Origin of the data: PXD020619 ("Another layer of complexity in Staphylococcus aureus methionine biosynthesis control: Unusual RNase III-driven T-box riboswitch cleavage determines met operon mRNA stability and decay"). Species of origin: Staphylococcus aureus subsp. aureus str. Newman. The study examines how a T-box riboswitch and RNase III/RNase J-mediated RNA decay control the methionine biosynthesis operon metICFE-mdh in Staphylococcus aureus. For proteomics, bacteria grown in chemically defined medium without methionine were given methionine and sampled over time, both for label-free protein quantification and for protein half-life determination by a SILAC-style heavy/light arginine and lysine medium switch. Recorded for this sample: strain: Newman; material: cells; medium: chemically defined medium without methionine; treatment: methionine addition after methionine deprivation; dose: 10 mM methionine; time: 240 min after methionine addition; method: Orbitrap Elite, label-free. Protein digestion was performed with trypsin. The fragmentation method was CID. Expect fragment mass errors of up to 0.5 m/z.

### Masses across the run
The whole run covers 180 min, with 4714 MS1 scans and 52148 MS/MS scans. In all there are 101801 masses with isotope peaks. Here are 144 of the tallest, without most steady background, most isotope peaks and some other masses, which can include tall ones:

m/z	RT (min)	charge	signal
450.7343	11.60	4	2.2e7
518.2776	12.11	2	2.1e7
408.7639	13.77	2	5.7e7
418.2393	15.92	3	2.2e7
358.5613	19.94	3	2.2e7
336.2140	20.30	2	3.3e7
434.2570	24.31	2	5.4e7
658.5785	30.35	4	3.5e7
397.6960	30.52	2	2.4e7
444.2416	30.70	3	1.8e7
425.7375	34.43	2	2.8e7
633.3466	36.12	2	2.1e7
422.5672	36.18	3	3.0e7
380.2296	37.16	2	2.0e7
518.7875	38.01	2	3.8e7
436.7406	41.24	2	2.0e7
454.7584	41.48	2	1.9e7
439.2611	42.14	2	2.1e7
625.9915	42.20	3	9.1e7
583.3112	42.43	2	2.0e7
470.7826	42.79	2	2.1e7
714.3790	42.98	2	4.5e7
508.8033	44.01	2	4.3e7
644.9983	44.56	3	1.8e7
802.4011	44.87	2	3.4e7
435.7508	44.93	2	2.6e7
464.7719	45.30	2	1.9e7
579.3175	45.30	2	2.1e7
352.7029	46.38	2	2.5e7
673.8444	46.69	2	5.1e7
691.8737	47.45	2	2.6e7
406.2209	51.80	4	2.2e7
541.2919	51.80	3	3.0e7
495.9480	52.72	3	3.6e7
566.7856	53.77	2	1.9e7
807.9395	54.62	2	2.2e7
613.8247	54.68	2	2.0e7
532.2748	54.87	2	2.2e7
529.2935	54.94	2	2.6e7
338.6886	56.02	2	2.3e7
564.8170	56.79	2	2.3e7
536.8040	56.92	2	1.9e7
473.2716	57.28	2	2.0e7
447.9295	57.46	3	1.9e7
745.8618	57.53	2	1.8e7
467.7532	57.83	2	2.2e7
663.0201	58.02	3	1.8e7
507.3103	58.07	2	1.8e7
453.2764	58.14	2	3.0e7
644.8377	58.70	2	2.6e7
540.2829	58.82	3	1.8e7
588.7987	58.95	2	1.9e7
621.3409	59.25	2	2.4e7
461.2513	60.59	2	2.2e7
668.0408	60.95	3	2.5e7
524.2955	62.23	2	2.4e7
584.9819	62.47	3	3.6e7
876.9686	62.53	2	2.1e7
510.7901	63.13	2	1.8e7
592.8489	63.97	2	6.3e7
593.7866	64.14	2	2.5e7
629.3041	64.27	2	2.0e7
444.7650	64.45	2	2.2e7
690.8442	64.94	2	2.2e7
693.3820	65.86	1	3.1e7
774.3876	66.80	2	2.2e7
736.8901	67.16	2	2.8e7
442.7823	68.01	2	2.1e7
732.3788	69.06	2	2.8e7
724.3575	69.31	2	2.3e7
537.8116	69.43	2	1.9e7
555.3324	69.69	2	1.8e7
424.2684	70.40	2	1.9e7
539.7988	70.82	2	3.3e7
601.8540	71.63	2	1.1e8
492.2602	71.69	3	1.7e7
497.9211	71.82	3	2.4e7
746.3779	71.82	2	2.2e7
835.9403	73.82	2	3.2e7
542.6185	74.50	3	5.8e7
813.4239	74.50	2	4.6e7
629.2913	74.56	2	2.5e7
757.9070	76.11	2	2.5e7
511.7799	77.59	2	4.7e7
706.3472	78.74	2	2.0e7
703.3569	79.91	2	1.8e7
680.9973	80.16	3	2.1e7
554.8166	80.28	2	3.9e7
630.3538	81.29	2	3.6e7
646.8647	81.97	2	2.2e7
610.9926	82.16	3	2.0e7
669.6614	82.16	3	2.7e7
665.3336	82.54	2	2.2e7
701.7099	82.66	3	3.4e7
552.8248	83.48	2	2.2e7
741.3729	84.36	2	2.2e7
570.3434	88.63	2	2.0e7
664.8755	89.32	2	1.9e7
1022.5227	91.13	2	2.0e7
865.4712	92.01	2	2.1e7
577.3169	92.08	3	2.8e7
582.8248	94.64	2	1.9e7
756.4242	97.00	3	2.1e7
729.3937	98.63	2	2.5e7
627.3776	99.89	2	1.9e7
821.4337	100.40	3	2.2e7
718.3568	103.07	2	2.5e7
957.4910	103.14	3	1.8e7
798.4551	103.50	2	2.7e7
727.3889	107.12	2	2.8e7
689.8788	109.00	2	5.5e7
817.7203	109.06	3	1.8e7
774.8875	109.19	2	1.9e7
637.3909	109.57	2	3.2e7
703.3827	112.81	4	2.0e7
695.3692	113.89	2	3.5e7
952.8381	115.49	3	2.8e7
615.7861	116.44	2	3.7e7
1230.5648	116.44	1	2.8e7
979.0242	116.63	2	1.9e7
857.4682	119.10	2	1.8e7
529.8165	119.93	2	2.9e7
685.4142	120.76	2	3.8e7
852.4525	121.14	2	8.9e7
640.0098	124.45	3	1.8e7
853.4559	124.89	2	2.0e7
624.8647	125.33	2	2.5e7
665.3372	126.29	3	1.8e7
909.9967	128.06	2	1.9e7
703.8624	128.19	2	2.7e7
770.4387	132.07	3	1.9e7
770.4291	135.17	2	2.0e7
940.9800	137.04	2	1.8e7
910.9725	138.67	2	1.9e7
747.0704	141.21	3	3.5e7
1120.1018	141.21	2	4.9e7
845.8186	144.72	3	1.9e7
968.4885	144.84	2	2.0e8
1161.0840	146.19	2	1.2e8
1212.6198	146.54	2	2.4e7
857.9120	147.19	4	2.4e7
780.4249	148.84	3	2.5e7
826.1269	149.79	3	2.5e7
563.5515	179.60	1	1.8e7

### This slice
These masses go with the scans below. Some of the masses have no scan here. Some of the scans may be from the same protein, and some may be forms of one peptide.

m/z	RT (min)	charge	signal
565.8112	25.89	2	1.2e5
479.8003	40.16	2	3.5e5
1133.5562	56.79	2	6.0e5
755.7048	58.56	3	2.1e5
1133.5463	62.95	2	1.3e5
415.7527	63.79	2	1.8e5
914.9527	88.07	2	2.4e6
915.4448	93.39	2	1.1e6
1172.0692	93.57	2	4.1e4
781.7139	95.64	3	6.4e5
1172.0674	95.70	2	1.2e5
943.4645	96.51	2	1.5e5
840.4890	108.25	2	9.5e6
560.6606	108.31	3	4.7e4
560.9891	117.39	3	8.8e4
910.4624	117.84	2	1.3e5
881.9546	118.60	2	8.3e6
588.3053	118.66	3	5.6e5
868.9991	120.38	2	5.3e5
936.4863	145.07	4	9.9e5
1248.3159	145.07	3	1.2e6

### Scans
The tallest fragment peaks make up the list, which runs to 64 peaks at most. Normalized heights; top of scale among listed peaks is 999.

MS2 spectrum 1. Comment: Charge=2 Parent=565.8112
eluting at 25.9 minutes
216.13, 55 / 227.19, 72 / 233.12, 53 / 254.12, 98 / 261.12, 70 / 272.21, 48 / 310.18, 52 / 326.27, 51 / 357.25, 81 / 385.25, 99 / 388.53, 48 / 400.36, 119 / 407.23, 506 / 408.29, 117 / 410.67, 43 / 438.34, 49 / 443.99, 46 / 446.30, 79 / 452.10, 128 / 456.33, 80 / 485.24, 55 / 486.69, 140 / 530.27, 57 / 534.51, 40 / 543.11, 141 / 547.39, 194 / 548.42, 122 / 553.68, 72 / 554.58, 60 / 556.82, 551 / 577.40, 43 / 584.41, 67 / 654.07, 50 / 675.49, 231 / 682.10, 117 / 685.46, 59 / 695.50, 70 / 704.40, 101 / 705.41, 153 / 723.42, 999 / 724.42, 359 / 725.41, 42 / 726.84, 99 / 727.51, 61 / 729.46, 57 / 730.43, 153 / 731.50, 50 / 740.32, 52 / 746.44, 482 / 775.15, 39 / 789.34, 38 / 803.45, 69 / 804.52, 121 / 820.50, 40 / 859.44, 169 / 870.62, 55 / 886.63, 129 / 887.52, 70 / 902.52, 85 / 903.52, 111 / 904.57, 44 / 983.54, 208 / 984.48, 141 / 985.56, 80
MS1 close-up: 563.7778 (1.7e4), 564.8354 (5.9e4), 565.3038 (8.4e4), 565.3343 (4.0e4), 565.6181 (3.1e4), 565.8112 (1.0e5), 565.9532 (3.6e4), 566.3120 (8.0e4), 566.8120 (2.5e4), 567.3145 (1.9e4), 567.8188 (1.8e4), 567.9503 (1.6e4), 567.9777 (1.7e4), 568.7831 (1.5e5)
Assignments:
254.12	b3-H2O
261.12	y2
272.21	b3
357.25	a4
385.25	b4
438.34	b5-H2O
446.30	y4
456.33	b5
547.39	y5
556.82	p-H2O^2
584.41	b6
675.49	y6
685.46	b7
729.46	y7-NH3
746.44	y7
859.44	y8
870.62	b9
Candidate sequences:
#1 ASLLAQTNANK (0.99)
Source protein: Probable branched-chain-amino-acid aminotransferase (ilvE, P63512)

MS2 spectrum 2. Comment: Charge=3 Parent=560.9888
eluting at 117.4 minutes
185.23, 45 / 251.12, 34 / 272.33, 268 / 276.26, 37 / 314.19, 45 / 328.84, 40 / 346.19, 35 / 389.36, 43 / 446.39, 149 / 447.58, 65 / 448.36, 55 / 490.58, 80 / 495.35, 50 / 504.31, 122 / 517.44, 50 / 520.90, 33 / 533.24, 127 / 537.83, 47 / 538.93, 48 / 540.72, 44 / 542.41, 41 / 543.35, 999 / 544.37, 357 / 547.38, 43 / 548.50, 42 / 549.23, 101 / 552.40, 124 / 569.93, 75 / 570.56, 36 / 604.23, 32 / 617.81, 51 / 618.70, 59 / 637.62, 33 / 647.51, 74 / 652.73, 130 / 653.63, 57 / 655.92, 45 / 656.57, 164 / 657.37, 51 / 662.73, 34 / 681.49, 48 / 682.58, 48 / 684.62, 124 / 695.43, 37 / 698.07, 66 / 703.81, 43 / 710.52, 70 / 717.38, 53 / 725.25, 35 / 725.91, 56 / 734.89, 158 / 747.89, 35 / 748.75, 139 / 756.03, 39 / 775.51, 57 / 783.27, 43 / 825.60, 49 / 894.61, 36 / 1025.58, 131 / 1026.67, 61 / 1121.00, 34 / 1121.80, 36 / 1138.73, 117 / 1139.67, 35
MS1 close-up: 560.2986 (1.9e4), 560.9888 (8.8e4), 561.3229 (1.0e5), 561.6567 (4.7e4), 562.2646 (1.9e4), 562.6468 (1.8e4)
Assignments:
185.23	a2
272.33	y5^2
276.26	y2
314.19	b3
389.36	y3
446.39	y4
504.31	b10-H2O^2
543.35	y5
544.37	y5 M+1
569.93	b11^2
656.57	y6
657.37	y6 M+1
684.62	y13^2
734.89	y14^2
825.60	b8
1025.58	b10
1026.67	b10 M+1
1138.73	b11
1139.67	b11 M+1
Candidate sequences:
#1 VITPELN(+0.98)GSILPGITR (0.95)
Source protein: Probable branched-chain-amino-acid aminotransferase (ilvE, P63512)

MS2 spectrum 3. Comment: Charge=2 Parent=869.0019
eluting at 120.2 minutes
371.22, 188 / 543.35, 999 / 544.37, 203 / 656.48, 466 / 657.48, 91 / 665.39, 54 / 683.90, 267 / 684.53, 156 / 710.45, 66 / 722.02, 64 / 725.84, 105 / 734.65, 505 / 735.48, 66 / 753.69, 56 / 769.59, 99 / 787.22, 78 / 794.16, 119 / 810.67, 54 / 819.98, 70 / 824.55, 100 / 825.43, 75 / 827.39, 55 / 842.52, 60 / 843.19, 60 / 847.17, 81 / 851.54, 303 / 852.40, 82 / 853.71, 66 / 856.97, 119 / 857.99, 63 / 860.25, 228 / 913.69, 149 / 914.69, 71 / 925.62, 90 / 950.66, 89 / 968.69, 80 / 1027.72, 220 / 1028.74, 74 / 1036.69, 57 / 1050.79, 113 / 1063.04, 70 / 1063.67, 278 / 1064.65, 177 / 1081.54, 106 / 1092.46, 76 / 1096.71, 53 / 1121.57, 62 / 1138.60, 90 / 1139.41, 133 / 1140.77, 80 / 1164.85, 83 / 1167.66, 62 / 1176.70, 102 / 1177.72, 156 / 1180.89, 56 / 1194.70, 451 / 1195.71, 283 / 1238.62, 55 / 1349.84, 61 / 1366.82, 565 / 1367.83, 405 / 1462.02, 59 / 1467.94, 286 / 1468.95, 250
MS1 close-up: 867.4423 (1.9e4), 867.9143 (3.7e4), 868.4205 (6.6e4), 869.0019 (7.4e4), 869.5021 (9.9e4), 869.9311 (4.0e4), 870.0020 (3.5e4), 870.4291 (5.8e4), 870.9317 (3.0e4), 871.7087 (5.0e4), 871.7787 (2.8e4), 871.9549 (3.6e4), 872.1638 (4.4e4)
Against scan 2, the neutral mass is about 56.04 Da heavier. The peaks in common include scan 2's y5, y6 and y14^2. Shifted by that mass: that scan's b10 to 1081.54, b11 to 1194.70.
Assignments:
371.22	b3
543.35	y5
544.37	y5 M+1
656.48	y6
657.48	y6 M+1
683.90	y13^2
710.45	b6
734.65	y14^2
769.59	y7
824.55	b7
860.25	p-H2O^2
913.69	y9
914.69	y9 M+1
950.66	b9-H2O
968.69	b9
1027.72	y10
1028.74	y10 M+1
1063.67	b10-H2O
1081.54	b10
1140.77	y11
1176.70	b11-H2O
1177.72	b11-NH3
1194.70	b11
1195.71	b11 M+1
1349.84	y13-NH3
1366.82	y13
1367.83	y13 M+1
1462.02	b14
1467.94	y14
1468.95	y14 M+1
Candidate sequences:
#1 (+57.02)-VITPELNGSILPGITR (0.70)
Source protein: Probable branched-chain-amino-acid aminotransferase (ilvE, P63512), if the peptide is right

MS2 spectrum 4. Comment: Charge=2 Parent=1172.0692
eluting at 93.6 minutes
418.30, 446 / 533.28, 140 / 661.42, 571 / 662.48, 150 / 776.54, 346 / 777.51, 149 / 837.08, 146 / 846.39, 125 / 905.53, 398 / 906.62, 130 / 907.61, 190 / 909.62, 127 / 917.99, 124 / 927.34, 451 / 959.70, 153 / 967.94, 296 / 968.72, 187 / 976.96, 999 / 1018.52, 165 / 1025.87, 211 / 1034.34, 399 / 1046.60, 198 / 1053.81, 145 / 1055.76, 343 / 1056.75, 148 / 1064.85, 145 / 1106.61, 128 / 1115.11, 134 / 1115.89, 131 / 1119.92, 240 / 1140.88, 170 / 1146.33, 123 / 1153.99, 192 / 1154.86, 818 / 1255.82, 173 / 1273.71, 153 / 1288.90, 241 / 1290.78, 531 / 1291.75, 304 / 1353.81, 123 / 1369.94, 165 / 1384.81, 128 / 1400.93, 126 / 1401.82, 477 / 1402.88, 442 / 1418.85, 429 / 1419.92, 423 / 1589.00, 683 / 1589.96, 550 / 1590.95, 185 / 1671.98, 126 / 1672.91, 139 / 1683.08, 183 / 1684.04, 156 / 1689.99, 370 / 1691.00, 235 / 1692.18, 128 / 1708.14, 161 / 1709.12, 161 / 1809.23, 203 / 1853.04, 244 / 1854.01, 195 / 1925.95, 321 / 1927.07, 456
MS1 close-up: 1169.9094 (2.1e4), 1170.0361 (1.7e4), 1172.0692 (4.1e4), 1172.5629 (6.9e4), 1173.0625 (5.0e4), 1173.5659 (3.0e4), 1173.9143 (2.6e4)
Assignments:
418.30	y3
533.28	y4
661.42	y5
662.48	y5 M+1
776.54	y6
777.51	y6 M+1
905.53	y7
906.62	y7 M+1
907.61	b8-H2O
927.34	y16^2
976.96	y17^2
1018.52	y8
1034.34	y18^2
1053.81	b9
1273.71	y11-NH3
1290.78	y11
1291.75	y11 M+1
1401.82	y12-NH3
1402.88	y12-NH3 M+1
1418.85	y12
1419.92	y12 M+1
1589.00	y14
1589.96	y14 M+1
1671.98	y15-H2O
1683.08	b15
1684.04	b15 M+1
1689.99	y15
1691.00	y15 M+1
1853.04	y16
1854.01	y16 M+1
1925.95	b17
1927.07	b17 M+1
Candidate sequences:
#1 LYDVYTGIQNGTLEDKN(+0.98)GWR (0.98)
Source protein: Probable branched-chain-amino-acid aminotransferase (ilvE, P63512)

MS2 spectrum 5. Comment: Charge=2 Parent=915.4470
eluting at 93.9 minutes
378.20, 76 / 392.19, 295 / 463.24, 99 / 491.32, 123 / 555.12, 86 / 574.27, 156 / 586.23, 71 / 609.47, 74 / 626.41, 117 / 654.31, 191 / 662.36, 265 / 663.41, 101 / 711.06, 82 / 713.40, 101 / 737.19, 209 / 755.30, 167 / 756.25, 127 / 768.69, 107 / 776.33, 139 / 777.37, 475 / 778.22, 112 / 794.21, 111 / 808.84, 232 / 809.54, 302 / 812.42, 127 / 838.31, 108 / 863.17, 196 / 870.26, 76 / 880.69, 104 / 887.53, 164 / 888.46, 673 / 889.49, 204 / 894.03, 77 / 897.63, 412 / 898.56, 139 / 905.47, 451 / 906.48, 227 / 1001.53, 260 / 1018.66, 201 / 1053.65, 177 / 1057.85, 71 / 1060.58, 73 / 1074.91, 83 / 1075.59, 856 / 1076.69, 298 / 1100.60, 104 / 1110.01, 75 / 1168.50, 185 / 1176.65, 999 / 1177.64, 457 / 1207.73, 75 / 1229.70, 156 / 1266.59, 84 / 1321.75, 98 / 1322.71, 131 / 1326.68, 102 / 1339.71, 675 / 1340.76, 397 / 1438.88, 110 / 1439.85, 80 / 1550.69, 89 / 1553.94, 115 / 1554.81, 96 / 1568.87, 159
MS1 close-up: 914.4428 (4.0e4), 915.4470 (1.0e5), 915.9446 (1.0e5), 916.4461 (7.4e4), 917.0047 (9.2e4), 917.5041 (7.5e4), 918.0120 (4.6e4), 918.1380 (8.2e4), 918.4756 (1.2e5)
Relative to scan 4, the neutral mass is about 513.24 Da lighter. Recurring here: scan 4's b9. Shifted by that mass: that scan's y11 to 777.37 (y7 here), y12 to 905.47 (y8 here), y14 to 1075.59 (y10 here), y15 to 1176.65 (y11 here), y16 to 1339.71 (y12 here).
Assignments:
392.19	b3
463.24	a4
491.32	b4
626.41	a5
654.31	b5
662.36	y6
663.41	y6 M+1
711.06	y13-H2O^2
755.30	b6
777.37	y7
778.22	y7 M+1
812.42	b7
888.46	y8-NH3
889.49	y8-NH3 M+1
905.47	y8
1001.53	y9-NH3
1018.66	y9
1053.65	b9
1075.59	y10
1076.69	y10 M+1
1168.50	b10
1176.65	y11
1177.64	y11 M+1
1207.73	b11-H2O
1326.68	b12
1339.71	y12
1340.76	y12 M+1
1438.88	y13
1439.85	y13 M+1
1550.69	b14-H2O
1568.87	b14
Candidate sequences:
#1 LYDVYTGIQN(+0.98)GTLEDK (0.95)
Source protein: Probable branched-chain-amino-acid aminotransferase (ilvE, P63512)

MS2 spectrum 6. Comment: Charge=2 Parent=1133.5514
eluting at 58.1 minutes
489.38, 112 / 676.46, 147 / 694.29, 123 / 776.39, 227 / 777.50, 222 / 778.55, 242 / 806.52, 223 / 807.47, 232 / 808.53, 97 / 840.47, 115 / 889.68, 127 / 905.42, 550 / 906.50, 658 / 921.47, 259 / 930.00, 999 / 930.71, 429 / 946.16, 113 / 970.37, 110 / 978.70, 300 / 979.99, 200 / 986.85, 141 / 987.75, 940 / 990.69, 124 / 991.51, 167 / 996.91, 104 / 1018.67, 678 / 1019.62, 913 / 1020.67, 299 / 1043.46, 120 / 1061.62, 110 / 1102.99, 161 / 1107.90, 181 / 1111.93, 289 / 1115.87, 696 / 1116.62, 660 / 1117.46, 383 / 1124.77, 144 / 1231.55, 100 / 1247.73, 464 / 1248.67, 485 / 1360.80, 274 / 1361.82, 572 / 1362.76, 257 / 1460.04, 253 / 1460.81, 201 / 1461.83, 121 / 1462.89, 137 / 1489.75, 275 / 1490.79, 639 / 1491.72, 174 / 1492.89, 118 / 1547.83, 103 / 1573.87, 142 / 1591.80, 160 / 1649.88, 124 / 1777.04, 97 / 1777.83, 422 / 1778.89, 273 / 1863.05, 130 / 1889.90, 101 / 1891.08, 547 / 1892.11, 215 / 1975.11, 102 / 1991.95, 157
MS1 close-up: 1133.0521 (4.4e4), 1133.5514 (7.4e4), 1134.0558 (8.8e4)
Assignments:
489.38	y4
676.46	b5-NH3
776.39	y7
778.55	a6 or y14-H2O^2
806.52	b6
889.68	b15^2
905.42	y8 or b7
930.00	y16^2
946.16	b16^2
987.75	y17^2
990.69	a8
1018.67	b8
1019.62	y9
1020.67	y9 M+1
1124.77	p-H2O^2
1247.73	b10
1248.67	y11
1361.82	y12
1362.76	y12 M+1
1490.79	b12
1491.72	b12 M+1
1573.87	y14 or b13-H2O
1591.80	b13
1777.83	b15
1778.89	b15 M+1
1891.08	b16
1892.11	b16 M+1
1975.11	b17-NH3
1991.95	b17
Candidate sequences:
#1 YEDREIVINN(+0.98)NETGEITQK (0.50)
Source protein: Probable branched-chain-amino-acid aminotransferase (ilvE, P63512), if the peptide is right

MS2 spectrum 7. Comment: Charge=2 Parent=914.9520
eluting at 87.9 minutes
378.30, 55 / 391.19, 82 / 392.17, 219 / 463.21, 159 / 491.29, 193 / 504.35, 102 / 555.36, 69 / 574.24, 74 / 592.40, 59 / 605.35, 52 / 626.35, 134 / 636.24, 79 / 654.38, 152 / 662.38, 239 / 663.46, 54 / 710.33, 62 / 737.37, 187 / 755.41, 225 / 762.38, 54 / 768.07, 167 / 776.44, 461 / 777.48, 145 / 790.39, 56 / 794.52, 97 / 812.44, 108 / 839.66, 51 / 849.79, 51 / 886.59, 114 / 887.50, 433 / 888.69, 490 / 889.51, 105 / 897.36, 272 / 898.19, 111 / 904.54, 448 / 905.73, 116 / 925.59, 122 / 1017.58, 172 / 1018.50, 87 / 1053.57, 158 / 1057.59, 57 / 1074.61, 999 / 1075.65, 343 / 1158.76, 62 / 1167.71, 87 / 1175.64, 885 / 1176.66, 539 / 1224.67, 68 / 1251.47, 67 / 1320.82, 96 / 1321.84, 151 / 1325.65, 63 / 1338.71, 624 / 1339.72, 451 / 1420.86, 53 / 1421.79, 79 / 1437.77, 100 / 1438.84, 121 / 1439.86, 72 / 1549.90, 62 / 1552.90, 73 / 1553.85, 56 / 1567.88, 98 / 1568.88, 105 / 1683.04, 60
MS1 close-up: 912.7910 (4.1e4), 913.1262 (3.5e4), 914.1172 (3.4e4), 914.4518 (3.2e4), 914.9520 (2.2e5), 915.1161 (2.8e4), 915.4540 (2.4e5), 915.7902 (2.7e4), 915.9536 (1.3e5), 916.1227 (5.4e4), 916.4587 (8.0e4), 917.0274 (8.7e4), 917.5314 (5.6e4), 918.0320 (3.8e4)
Against scan 5, the neutral mass is about 0.99 Da lighter. Shared peaks include that scan's b3, b4, b5, b6, b7, b9 and y6.
Assignments:
391.19	y3
392.17	b3
463.21	a4
491.29	b4
504.35	y4
605.35	y5
626.35	a5
636.24	b5-H2O
654.38	b5
662.38	y6
663.46	y6 M+1
737.37	b6-H2O
755.41	b6
768.07	y14-H2O^2
776.44	y7
777.48	y7 M+1
794.52	b7-H2O
812.44	b7
887.50	y8-NH3
904.54	y8
905.73	y8 M+1
925.59	b8
1017.58	y9
1018.50	y9 M+1
1053.57	b9
1057.59	y10-NH3
1074.61	y10
1075.65	y10 M+1
1158.76	y11-NH3
1167.71	b10
1175.64	y11
1176.66	y11 M+1
1224.67	b11
1325.65	b12
1338.71	y12
1339.72	y12 M+1
1421.79	b13-NH3
1437.77	y13
1438.84	b13
1439.86	b13 M+1
1549.90	b14-H2O
1552.90	y14
1553.85	y14 M+1
1567.88	b14
1568.88	b14 M+1
1683.04	b15
Candidate sequences:
#1 LYDVYTGIQNGTLEDK (0.99)
Source protein: Probable branched-chain-amino-acid aminotransferase (ilvE, P63512)

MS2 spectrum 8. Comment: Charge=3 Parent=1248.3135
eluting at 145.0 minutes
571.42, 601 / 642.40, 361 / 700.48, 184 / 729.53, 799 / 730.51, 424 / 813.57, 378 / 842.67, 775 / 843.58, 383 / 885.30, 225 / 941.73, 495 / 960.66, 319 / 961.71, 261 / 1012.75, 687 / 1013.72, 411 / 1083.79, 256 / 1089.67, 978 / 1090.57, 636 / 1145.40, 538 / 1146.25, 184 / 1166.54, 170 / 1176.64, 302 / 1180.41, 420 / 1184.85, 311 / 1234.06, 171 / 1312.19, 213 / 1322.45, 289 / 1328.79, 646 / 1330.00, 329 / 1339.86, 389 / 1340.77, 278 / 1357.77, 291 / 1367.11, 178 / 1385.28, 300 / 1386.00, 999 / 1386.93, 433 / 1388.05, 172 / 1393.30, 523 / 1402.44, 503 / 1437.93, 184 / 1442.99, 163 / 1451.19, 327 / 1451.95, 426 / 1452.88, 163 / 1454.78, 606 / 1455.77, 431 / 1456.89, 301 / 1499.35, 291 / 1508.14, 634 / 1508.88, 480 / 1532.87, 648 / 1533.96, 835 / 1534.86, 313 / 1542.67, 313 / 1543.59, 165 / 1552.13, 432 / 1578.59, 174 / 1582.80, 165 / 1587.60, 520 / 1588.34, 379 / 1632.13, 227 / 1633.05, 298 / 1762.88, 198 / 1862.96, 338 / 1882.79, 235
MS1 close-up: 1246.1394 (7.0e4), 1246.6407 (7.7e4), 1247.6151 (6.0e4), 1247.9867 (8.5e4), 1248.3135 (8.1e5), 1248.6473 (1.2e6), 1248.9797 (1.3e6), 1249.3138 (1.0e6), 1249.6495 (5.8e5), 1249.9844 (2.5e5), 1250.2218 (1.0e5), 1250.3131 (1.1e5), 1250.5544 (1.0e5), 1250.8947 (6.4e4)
Assignments:
571.42	b5
642.40	y6
700.48	b6
729.53	y7
730.51	y7 M+1
813.57	b7
842.67	y8
843.58	y8 M+1
885.30	b15^2
941.73	y9
960.66	b8
1012.75	y10
1013.72	y10 M+1
1083.79	y11
1089.67	b9
1090.57	b9 M+1
1145.40	y23^2
1176.64	b10
1184.85	y12
1328.79	y14
1339.86	b11
1340.77	b11 M+1
1386.00	y15
1386.93	y15 M+1
1451.19	b27^2
1454.78	b12
1455.77	b12 M+1
1508.14	b28^2
1532.87	y16
1582.80	b13
1632.13	y17
Candidate sequences:
#1 RVSIDELFESYDKGELTEVFGSGTAAVISPVGTLR (0.99)
Source protein: Probable branched-chain-amino-acid aminotransferase (ilvE, P63512)

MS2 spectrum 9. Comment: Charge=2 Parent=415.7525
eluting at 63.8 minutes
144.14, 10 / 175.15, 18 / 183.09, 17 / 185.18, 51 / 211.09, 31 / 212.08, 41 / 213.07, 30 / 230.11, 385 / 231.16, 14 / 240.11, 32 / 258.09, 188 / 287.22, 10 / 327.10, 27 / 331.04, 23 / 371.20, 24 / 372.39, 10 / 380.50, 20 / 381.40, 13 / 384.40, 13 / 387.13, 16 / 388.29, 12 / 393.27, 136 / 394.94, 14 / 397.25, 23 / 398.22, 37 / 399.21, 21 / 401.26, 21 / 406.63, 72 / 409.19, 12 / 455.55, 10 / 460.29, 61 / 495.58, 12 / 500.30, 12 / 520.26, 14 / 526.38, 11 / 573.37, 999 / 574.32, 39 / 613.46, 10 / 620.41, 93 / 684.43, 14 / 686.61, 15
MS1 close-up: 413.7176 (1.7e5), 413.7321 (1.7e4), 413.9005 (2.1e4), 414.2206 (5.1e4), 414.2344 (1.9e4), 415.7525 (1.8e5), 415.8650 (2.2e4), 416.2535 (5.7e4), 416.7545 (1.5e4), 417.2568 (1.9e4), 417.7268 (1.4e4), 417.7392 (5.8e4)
Assignments:
230.11	a2
240.11	b2-H2O
258.09	b2
371.20	b3
460.29	y4
573.37	y5
574.32	y5 M+1
Candidate sequences:
#1 (+57.02)-SIIELAK (0.70)
Source protein: Probable branched-chain-amino-acid aminotransferase (ilvE, P63512), if the peptide is right

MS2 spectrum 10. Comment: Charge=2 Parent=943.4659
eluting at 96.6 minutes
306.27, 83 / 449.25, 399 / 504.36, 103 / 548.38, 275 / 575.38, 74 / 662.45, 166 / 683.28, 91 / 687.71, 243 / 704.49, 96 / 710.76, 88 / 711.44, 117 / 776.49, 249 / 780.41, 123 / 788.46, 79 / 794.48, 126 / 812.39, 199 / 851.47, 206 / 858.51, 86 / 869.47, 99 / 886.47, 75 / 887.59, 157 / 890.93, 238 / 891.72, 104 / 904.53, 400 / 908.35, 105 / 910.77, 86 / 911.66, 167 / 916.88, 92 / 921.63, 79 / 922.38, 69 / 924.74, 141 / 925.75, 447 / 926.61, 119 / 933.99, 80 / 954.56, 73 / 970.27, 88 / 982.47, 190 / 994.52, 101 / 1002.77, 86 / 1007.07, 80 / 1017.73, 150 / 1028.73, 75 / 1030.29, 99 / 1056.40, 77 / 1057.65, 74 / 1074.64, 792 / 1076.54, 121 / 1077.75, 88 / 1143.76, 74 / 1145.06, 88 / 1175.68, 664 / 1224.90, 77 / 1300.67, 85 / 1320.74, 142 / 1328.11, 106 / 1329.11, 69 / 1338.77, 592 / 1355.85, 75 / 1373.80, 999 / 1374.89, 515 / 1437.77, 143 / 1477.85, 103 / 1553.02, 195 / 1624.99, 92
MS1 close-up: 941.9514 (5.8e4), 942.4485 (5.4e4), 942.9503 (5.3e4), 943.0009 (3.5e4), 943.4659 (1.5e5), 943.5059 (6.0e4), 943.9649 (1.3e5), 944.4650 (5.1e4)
Against scan 7, this peptide measures about 57.03 Da heavier. Shared peaks include that scan's y6, y7, y8, y9, y10, y11, y12 and y13. Moved by the same mass: that scan's b3 to 449.25, b4 to 548.38, b5 to 711.44, b6 to 812.39, b7 to 869.47.
Assignments:
306.27	a2
449.25	b3
504.36	y4
548.38	b4
662.45	y6
711.44	b5
776.49	y7
794.48	b6-H2O
812.39	b6
851.47	b7-H2O
858.51	y15^2
869.47	b7
886.47	y8-H2O
887.59	y8-NH3
904.53	y8
954.56	a8
982.47	b8
1017.73	y9
1074.64	y10
1175.68	y11
1320.74	y12-H2O
1338.77	y12
1437.77	y13
1477.85	b13-H2O
1624.99	b14
Candidate sequences:
#1 (+57.02)-LYDVYTGIQNGTLEDK (0.90)
Source protein: Probable branched-chain-amino-acid aminotransferase (ilvE, P63512)

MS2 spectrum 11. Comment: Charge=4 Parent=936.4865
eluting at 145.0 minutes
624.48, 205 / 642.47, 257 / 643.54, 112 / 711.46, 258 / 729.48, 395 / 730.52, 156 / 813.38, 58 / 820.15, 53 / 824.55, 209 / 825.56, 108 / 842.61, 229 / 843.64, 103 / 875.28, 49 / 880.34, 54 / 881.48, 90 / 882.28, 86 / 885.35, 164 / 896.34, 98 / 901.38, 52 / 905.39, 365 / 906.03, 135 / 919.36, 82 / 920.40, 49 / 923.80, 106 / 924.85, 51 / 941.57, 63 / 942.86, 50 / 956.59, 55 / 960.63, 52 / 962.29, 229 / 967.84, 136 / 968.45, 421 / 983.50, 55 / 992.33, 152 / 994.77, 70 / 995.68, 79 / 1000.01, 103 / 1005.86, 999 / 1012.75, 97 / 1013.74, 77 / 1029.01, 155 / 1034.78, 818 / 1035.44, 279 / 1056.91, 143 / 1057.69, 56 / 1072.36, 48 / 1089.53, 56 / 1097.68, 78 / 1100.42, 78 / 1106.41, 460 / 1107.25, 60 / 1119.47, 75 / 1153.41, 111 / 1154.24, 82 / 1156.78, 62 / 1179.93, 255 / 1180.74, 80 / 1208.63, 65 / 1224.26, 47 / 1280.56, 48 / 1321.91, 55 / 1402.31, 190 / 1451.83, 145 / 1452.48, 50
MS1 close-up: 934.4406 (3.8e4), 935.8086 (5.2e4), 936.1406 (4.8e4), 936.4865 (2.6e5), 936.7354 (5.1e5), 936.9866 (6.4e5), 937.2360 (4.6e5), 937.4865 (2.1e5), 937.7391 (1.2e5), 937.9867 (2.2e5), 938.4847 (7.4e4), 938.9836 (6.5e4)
The same neutral mass as scan 8, in a different charge state and at about the same time. The peaks in common include that scan's b7, b8, b9, y6, y7, y8 and y10.
Assignments:
624.48	y6-H2O
642.47	y6
643.54	y6 M+1
711.46	y7-H2O
729.48	y7
730.52	y7 M+1
813.38	b7
824.55	y8-H2O
825.56	y8-H2O M+1
842.61	y8
843.64	y8 M+1
960.63	b8
992.33	b17^2
995.68	y10-NH3
1005.86	b28^3
1012.75	y10
1013.74	y10 M+1
1034.78	b29^3
1056.91	b18^2
1089.53	b9
1106.41	b19^2
1179.93	b20^2
Candidate sequences:
#1 RVSIDELFESYDKGELTEVFGSGTAAVISPVGTLR (0.90)
Source protein: Probable branched-chain-amino-acid aminotransferase (ilvE, P63512)

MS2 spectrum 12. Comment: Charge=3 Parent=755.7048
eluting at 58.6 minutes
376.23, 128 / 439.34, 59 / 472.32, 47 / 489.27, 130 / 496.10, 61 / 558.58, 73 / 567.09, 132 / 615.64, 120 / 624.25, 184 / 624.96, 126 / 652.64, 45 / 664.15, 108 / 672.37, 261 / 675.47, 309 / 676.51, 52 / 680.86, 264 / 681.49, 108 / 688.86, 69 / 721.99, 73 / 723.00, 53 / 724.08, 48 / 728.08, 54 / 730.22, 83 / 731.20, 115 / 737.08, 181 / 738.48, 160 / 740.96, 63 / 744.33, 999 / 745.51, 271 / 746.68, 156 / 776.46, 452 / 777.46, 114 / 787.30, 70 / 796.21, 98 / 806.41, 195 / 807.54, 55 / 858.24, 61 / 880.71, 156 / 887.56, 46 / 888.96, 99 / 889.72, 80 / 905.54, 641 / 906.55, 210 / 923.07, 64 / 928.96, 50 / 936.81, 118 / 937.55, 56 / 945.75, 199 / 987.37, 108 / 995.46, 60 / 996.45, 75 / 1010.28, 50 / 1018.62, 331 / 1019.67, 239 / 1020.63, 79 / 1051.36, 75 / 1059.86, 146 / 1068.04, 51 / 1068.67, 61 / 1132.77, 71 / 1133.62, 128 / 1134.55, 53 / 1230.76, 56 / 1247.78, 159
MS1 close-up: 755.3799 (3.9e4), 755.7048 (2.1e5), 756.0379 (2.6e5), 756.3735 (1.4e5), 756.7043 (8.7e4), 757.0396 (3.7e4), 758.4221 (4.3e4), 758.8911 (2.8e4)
Assignments:
376.23	y3
472.32	y4-NH3
489.27	y4
567.09	b9^2
624.25	y11^2 or b10^2
675.47	y6
676.51	y6 M+1
680.86	y12^2 or b11^2
776.46	y7
777.46	y7 M+1
796.21	b13^2
806.41	b6
807.54	b6 M+1
888.96	b15^2
905.54	y8 or b7
945.75	b16^2
987.37	y17^2 or b17-H2O^2
1018.62	b8
1132.77	b9
1133.62	y10
1134.55	y10 M+1
1247.78	y11
Candidate sequences:
#1 YEDREIVINNNETGEITQK (0.99)
Source protein: Probable branched-chain-amino-acid aminotransferase (ilvE, P63512)

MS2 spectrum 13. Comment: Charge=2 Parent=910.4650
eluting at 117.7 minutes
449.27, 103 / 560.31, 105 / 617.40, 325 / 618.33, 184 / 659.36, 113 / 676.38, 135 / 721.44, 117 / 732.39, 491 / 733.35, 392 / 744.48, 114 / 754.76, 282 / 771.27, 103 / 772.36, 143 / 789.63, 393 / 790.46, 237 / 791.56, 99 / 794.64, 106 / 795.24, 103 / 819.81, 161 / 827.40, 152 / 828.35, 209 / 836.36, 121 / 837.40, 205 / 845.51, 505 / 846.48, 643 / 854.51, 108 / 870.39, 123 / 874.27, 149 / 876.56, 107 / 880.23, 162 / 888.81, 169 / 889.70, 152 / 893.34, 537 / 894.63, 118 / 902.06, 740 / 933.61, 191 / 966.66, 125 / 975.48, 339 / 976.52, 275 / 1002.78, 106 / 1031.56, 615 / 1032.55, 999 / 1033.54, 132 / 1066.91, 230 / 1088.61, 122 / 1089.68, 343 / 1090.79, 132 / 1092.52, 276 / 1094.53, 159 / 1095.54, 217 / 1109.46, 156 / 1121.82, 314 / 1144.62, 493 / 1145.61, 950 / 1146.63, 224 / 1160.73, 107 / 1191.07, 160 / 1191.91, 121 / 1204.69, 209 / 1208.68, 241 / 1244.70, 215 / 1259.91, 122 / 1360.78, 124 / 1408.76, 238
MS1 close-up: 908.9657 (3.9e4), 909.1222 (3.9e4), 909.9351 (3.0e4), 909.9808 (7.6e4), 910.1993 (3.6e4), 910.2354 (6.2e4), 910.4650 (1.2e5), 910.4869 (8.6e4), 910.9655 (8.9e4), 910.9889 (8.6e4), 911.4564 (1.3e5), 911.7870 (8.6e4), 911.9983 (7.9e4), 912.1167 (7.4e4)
Assignments:
449.27	b4
560.31	y4 or b5-NH3
617.40	y5
659.36	b6-NH3
676.38	b6
732.39	y6
772.36	b7-NH3
845.51	y7
975.48	b8
1031.56	y8
1088.61	b9
1144.62	y9
Candidate sequences:
#1 LGYDQVLWLDGVE(+57.02)QK (0.65)
Source protein: Probable branched-chain-amino-acid aminotransferase (ilvE, P63512), if the peptide is right

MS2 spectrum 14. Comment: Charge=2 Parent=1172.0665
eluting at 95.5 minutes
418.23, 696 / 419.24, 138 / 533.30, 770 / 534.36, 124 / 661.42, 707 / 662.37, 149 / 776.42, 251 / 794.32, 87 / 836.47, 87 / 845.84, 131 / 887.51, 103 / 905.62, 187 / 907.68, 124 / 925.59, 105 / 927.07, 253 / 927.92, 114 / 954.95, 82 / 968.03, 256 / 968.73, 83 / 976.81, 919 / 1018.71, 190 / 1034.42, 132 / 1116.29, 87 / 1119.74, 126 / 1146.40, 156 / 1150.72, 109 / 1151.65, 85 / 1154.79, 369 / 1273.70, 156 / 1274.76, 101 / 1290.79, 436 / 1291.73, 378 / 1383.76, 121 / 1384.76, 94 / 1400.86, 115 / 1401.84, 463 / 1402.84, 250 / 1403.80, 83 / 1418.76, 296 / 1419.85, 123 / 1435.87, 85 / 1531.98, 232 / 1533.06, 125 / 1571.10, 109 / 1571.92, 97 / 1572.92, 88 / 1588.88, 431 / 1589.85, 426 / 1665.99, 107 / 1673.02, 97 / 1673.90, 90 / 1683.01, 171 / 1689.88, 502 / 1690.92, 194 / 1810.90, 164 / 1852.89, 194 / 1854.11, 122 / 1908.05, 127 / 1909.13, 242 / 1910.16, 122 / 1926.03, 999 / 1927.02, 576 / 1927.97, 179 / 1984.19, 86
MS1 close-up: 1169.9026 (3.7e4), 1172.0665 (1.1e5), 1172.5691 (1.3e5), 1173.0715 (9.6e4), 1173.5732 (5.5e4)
Same precursor as scan 4, but 2 min later. The peaks in common include scan 4's y8, y11, y12, y14, y15, y16, y16^2 and y17^2.
Assignments:
418.23	y3
419.24	y3 M+1
533.30	y4
534.36	y4 M+1
661.42	y5
662.37	y5 M+1
776.42	y6
836.47	y15-H2O^2
887.51	y7-H2O
905.62	y7
907.68	b8-H2O
925.59	b8
927.07	y16^2
976.81	y17^2
1018.71	y8
1119.74	y9
1150.72	b10-NH3
1151.65	b10-NH3 M+1
1273.70	y11-NH3
1274.76	y11-NH3 M+1
1290.79	y11
1291.73	y11 M+1
1418.76	y12
1419.85	y12 M+1
1531.98	y13
1533.06	y13 M+1
1588.88	y14
1589.85	y14 M+1
1683.01	b15
1689.88	y15
1690.92	y15 M+1
1810.90	b16
1852.89	y16
1908.05	b17-H2O
1926.03	b17
1927.02	b17 M+1
Candidate sequences:
#1 LYDVYTGIQNGTLEDKN(+0.98)GWR (0.95)
Source protein: Probable branched-chain-amino-acid aminotransferase (ilvE, P63512)

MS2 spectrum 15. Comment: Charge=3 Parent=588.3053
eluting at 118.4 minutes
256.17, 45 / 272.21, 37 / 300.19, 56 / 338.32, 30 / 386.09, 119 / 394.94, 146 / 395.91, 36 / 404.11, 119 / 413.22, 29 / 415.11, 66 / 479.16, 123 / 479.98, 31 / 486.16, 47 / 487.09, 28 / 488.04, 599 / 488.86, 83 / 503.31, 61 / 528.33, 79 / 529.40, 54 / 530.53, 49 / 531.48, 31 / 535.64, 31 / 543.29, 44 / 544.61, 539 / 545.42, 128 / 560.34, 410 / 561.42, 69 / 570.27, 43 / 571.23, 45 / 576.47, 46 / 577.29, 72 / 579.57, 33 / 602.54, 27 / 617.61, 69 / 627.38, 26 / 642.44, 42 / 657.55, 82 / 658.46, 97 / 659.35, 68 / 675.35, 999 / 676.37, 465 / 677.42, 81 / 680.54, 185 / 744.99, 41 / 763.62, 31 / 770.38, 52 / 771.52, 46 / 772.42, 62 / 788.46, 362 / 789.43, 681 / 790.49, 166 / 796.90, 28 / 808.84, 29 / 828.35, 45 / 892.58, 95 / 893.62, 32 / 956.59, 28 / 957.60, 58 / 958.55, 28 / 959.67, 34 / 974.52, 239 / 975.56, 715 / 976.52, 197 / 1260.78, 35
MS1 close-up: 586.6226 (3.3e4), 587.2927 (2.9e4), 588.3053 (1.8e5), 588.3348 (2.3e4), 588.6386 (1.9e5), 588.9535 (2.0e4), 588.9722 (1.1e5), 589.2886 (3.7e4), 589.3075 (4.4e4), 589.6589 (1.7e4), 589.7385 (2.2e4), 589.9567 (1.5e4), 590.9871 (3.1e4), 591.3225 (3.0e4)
Assignments:
338.32	y6^2
394.94	y7^2
404.11	y3
488.04	y8^2
503.31	y4
543.29	y5-NH3
544.61	y9^2
560.34	y5
561.42	y5 M+1
577.29	b5
675.35	y6
680.54	b12^2
744.99	b13^2
772.42	b7-NH3
788.46	y7
789.43	b7
790.49	b7 M+1
796.90	y13^2
974.52	y8
975.56	b8
976.52	b8 M+1
1260.78	b11
Candidate sequences:
#1 LGYDQVLWLDGVEQK (0.99)
Source protein: Probable branched-chain-amino-acid aminotransferase (ilvE, P63512)

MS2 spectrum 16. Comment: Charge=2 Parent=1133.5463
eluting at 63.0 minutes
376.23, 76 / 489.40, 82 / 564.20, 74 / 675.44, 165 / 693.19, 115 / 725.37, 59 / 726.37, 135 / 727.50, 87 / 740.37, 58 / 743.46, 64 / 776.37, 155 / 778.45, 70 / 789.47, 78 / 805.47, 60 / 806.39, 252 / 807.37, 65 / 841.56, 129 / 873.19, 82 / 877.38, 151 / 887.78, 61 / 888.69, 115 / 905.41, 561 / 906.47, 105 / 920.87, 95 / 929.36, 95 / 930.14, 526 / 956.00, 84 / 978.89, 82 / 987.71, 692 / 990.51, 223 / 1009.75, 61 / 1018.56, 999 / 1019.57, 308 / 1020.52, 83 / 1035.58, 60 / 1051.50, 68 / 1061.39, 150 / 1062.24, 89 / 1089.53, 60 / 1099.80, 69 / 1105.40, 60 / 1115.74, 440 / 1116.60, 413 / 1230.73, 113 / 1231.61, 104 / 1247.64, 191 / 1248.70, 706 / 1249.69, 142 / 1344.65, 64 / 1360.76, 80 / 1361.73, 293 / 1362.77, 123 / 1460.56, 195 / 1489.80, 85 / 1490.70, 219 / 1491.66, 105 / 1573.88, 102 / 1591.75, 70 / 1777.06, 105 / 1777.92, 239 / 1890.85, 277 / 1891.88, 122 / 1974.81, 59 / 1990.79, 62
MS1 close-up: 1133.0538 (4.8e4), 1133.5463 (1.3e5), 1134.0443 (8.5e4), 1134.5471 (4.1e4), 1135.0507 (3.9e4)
Assignments:
376.23	y3
489.40	y4
564.20	b4
675.44	y6
693.19	b5
776.37	y7
778.45	a6
789.47	b6-NH3
806.39	b6
807.37	b6 M+1
877.38	a7
905.41	y8 or b7
930.14	y16^2
987.71	y17^2
990.51	a8
1018.56	b8
1019.57	y9
1020.52	y9 M+1
1230.73	b10-NH3 or y11-H2O
1247.64	b10
1248.70	y11
1249.69	y11 M+1
1361.73	y12 or b11
1460.56	y13
1490.70	b12
1491.66	b12 M+1
1573.88	y14
1591.75	b13
1777.92	b15
1890.85	b16
1891.88	b16 M+1
1974.81	b17-NH3
Candidate sequences:
#1 YEDREIVINN(+0.98)NETGEITQK (0.40)
#2 YEDREIVIN(+0.98)NNETGEITQK (0.10)
#3 YEDREIVINNN(+0.98)ETGEITQK (0.05)
Source protein: Probable branched-chain-amino-acid aminotransferase (ilvE, P63512), if the peptide is right

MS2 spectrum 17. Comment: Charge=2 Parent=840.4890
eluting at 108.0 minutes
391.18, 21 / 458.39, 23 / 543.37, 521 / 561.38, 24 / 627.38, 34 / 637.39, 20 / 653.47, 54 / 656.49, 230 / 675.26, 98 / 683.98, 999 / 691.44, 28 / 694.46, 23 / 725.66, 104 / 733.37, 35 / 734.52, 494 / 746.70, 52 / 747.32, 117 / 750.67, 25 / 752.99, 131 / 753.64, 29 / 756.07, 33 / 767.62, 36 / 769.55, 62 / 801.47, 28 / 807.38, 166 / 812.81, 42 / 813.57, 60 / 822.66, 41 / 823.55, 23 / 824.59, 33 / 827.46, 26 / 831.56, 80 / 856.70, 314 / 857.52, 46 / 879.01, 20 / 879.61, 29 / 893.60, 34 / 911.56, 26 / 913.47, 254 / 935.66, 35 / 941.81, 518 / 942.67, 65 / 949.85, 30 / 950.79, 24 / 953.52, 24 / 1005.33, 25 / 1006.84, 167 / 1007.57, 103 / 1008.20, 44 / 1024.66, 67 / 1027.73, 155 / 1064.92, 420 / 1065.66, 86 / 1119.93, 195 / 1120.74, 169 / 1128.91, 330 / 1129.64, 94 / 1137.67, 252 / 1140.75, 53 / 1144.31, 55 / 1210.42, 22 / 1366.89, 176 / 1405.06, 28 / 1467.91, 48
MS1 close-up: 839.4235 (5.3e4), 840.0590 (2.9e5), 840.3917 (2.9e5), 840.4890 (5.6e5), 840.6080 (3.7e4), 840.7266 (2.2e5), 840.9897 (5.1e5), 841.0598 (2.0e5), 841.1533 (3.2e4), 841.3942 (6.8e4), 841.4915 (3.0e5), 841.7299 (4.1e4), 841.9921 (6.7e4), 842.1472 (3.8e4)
Against scan 2, this peptide measures about 0.98 Da lighter. Recurring here: scan 2's y5, y6 and y14^2.
Assignments:
543.37	y5
653.47	b6
656.49	y6
675.26	y13-H2O^2
683.98	y13^2
725.66	y14-H2O^2
734.52	y14^2
767.62	b7
769.55	y7
824.59	b8
831.56	p-H2O^2
856.70	y8
857.52	y8 M+1
893.60	b9-H2O
911.56	b9
913.47	y9
1007.57	b10-NH3
1024.66	b10
1027.73	y10
1137.67	b11
1140.75	y11
1366.89	y13
1467.91	y14
Candidate sequences:
#1 VITPELNGSILPGITR (0.99)
Source protein: Probable branched-chain-amino-acid aminotransferase (ilvE, P63512)

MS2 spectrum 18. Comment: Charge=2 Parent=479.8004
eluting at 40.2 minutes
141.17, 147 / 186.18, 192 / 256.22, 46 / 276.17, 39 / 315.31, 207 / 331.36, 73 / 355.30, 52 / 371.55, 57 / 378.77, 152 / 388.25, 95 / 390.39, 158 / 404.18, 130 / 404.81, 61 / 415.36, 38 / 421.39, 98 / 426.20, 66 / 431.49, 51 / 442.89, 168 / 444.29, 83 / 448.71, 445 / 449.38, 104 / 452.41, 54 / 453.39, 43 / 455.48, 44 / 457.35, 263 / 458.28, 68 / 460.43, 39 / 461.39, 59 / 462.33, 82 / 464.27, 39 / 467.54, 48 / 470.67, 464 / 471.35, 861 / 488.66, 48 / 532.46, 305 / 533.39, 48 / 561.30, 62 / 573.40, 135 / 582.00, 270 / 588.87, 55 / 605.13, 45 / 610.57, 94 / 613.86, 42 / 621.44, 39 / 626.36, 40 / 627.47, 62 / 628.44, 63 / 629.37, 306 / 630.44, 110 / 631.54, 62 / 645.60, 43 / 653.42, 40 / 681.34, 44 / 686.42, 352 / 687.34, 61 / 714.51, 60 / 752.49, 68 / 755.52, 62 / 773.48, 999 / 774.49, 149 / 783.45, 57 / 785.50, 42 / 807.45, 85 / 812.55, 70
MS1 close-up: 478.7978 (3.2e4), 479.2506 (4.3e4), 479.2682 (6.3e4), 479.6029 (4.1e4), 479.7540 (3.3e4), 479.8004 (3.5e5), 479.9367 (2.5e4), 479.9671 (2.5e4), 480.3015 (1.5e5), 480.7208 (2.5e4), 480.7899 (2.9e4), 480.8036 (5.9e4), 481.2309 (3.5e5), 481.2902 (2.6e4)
Assignments:
256.22	b2-NH3
331.36	y3
460.43	y4
470.67	p-H2O^2
573.40	y5
628.44	b5
686.42	y6
687.34	y6 M+1
755.52	y7-H2O
773.48	y7
774.49	y7 M+1
812.55	b7
Candidate sequences:
#1 K(+57.02)SIIELAK (0.55)
#2 (+57.02)-KSIIELAK (0.35)
Source protein: Probable branched-chain-amino-acid aminotransferase (ilvE, P63512)

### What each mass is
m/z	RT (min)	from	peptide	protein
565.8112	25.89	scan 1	ASLLAQTNANK	ilvE
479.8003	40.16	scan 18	K(+57.02)SIIELAK (site uncertain)	ilvE
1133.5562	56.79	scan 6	YEDREIVINN(+0.98)NETGEITQK (uncertain)	ilvE, if the peptide is right
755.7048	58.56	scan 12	YEDREIVINNNETGEITQK	ilvE
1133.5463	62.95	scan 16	YEDREIVINN(+0.98)NETGEITQK (only a guess)	ilvE, if the peptide is right
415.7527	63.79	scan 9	(+57.02)-SIIELAK (uncertain)	ilvE, if the peptide is right
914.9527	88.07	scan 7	LYDVYTGIQNGTLEDK	ilvE
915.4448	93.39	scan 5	LYDVYTGIQN(+0.98)GTLEDK	ilvE
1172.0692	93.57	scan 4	LYDVYTGIQNGTLEDKN(+0.98)GWR	ilvE
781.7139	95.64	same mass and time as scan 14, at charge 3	LYDVYTGIQNGTLEDKN(+0.98)GWR	ilvE
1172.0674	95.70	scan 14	LYDVYTGIQNGTLEDKN(+0.98)GWR	ilvE
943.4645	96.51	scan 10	(+57.02)-LYDVYTGIQNGTLEDK	ilvE
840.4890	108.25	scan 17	VITPELNGSILPGITR	ilvE
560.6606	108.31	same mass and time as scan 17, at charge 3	VITPELNGSILPGITR	ilvE
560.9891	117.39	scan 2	VITPELN(+0.98)GSILPGITR	ilvE
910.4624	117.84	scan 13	LGYDQVLWLDGVE(+57.02)QK (uncertain)	ilvE, if the peptide is right
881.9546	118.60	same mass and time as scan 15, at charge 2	LGYDQVLWLDGVEQK	ilvE
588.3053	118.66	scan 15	LGYDQVLWLDGVEQK	ilvE
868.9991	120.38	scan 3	(+57.02)-VITPELNGSILPGITR (uncertain)	ilvE, if the peptide is right
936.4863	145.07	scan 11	RVSIDELFESYDKGELTEVFGSGTAAVISPVGTLR	ilvE
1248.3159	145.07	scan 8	RVSIDELFESYDKGELTEVFGSGTAAVISPVGTLR	ilvE

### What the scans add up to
- Scans 1, 2, 4, 5, 7, 8, 10, 11, 12, 14, 15, 17 and 18: 8 peptides of Probable branched-chain-amino-acid aminotransferase (ilvE, P63512). These scans cover residues 203-228, 246-269 and 279-352 of its 358 residues. Scans 3, 6, 9, 13 and 16 may belong here too.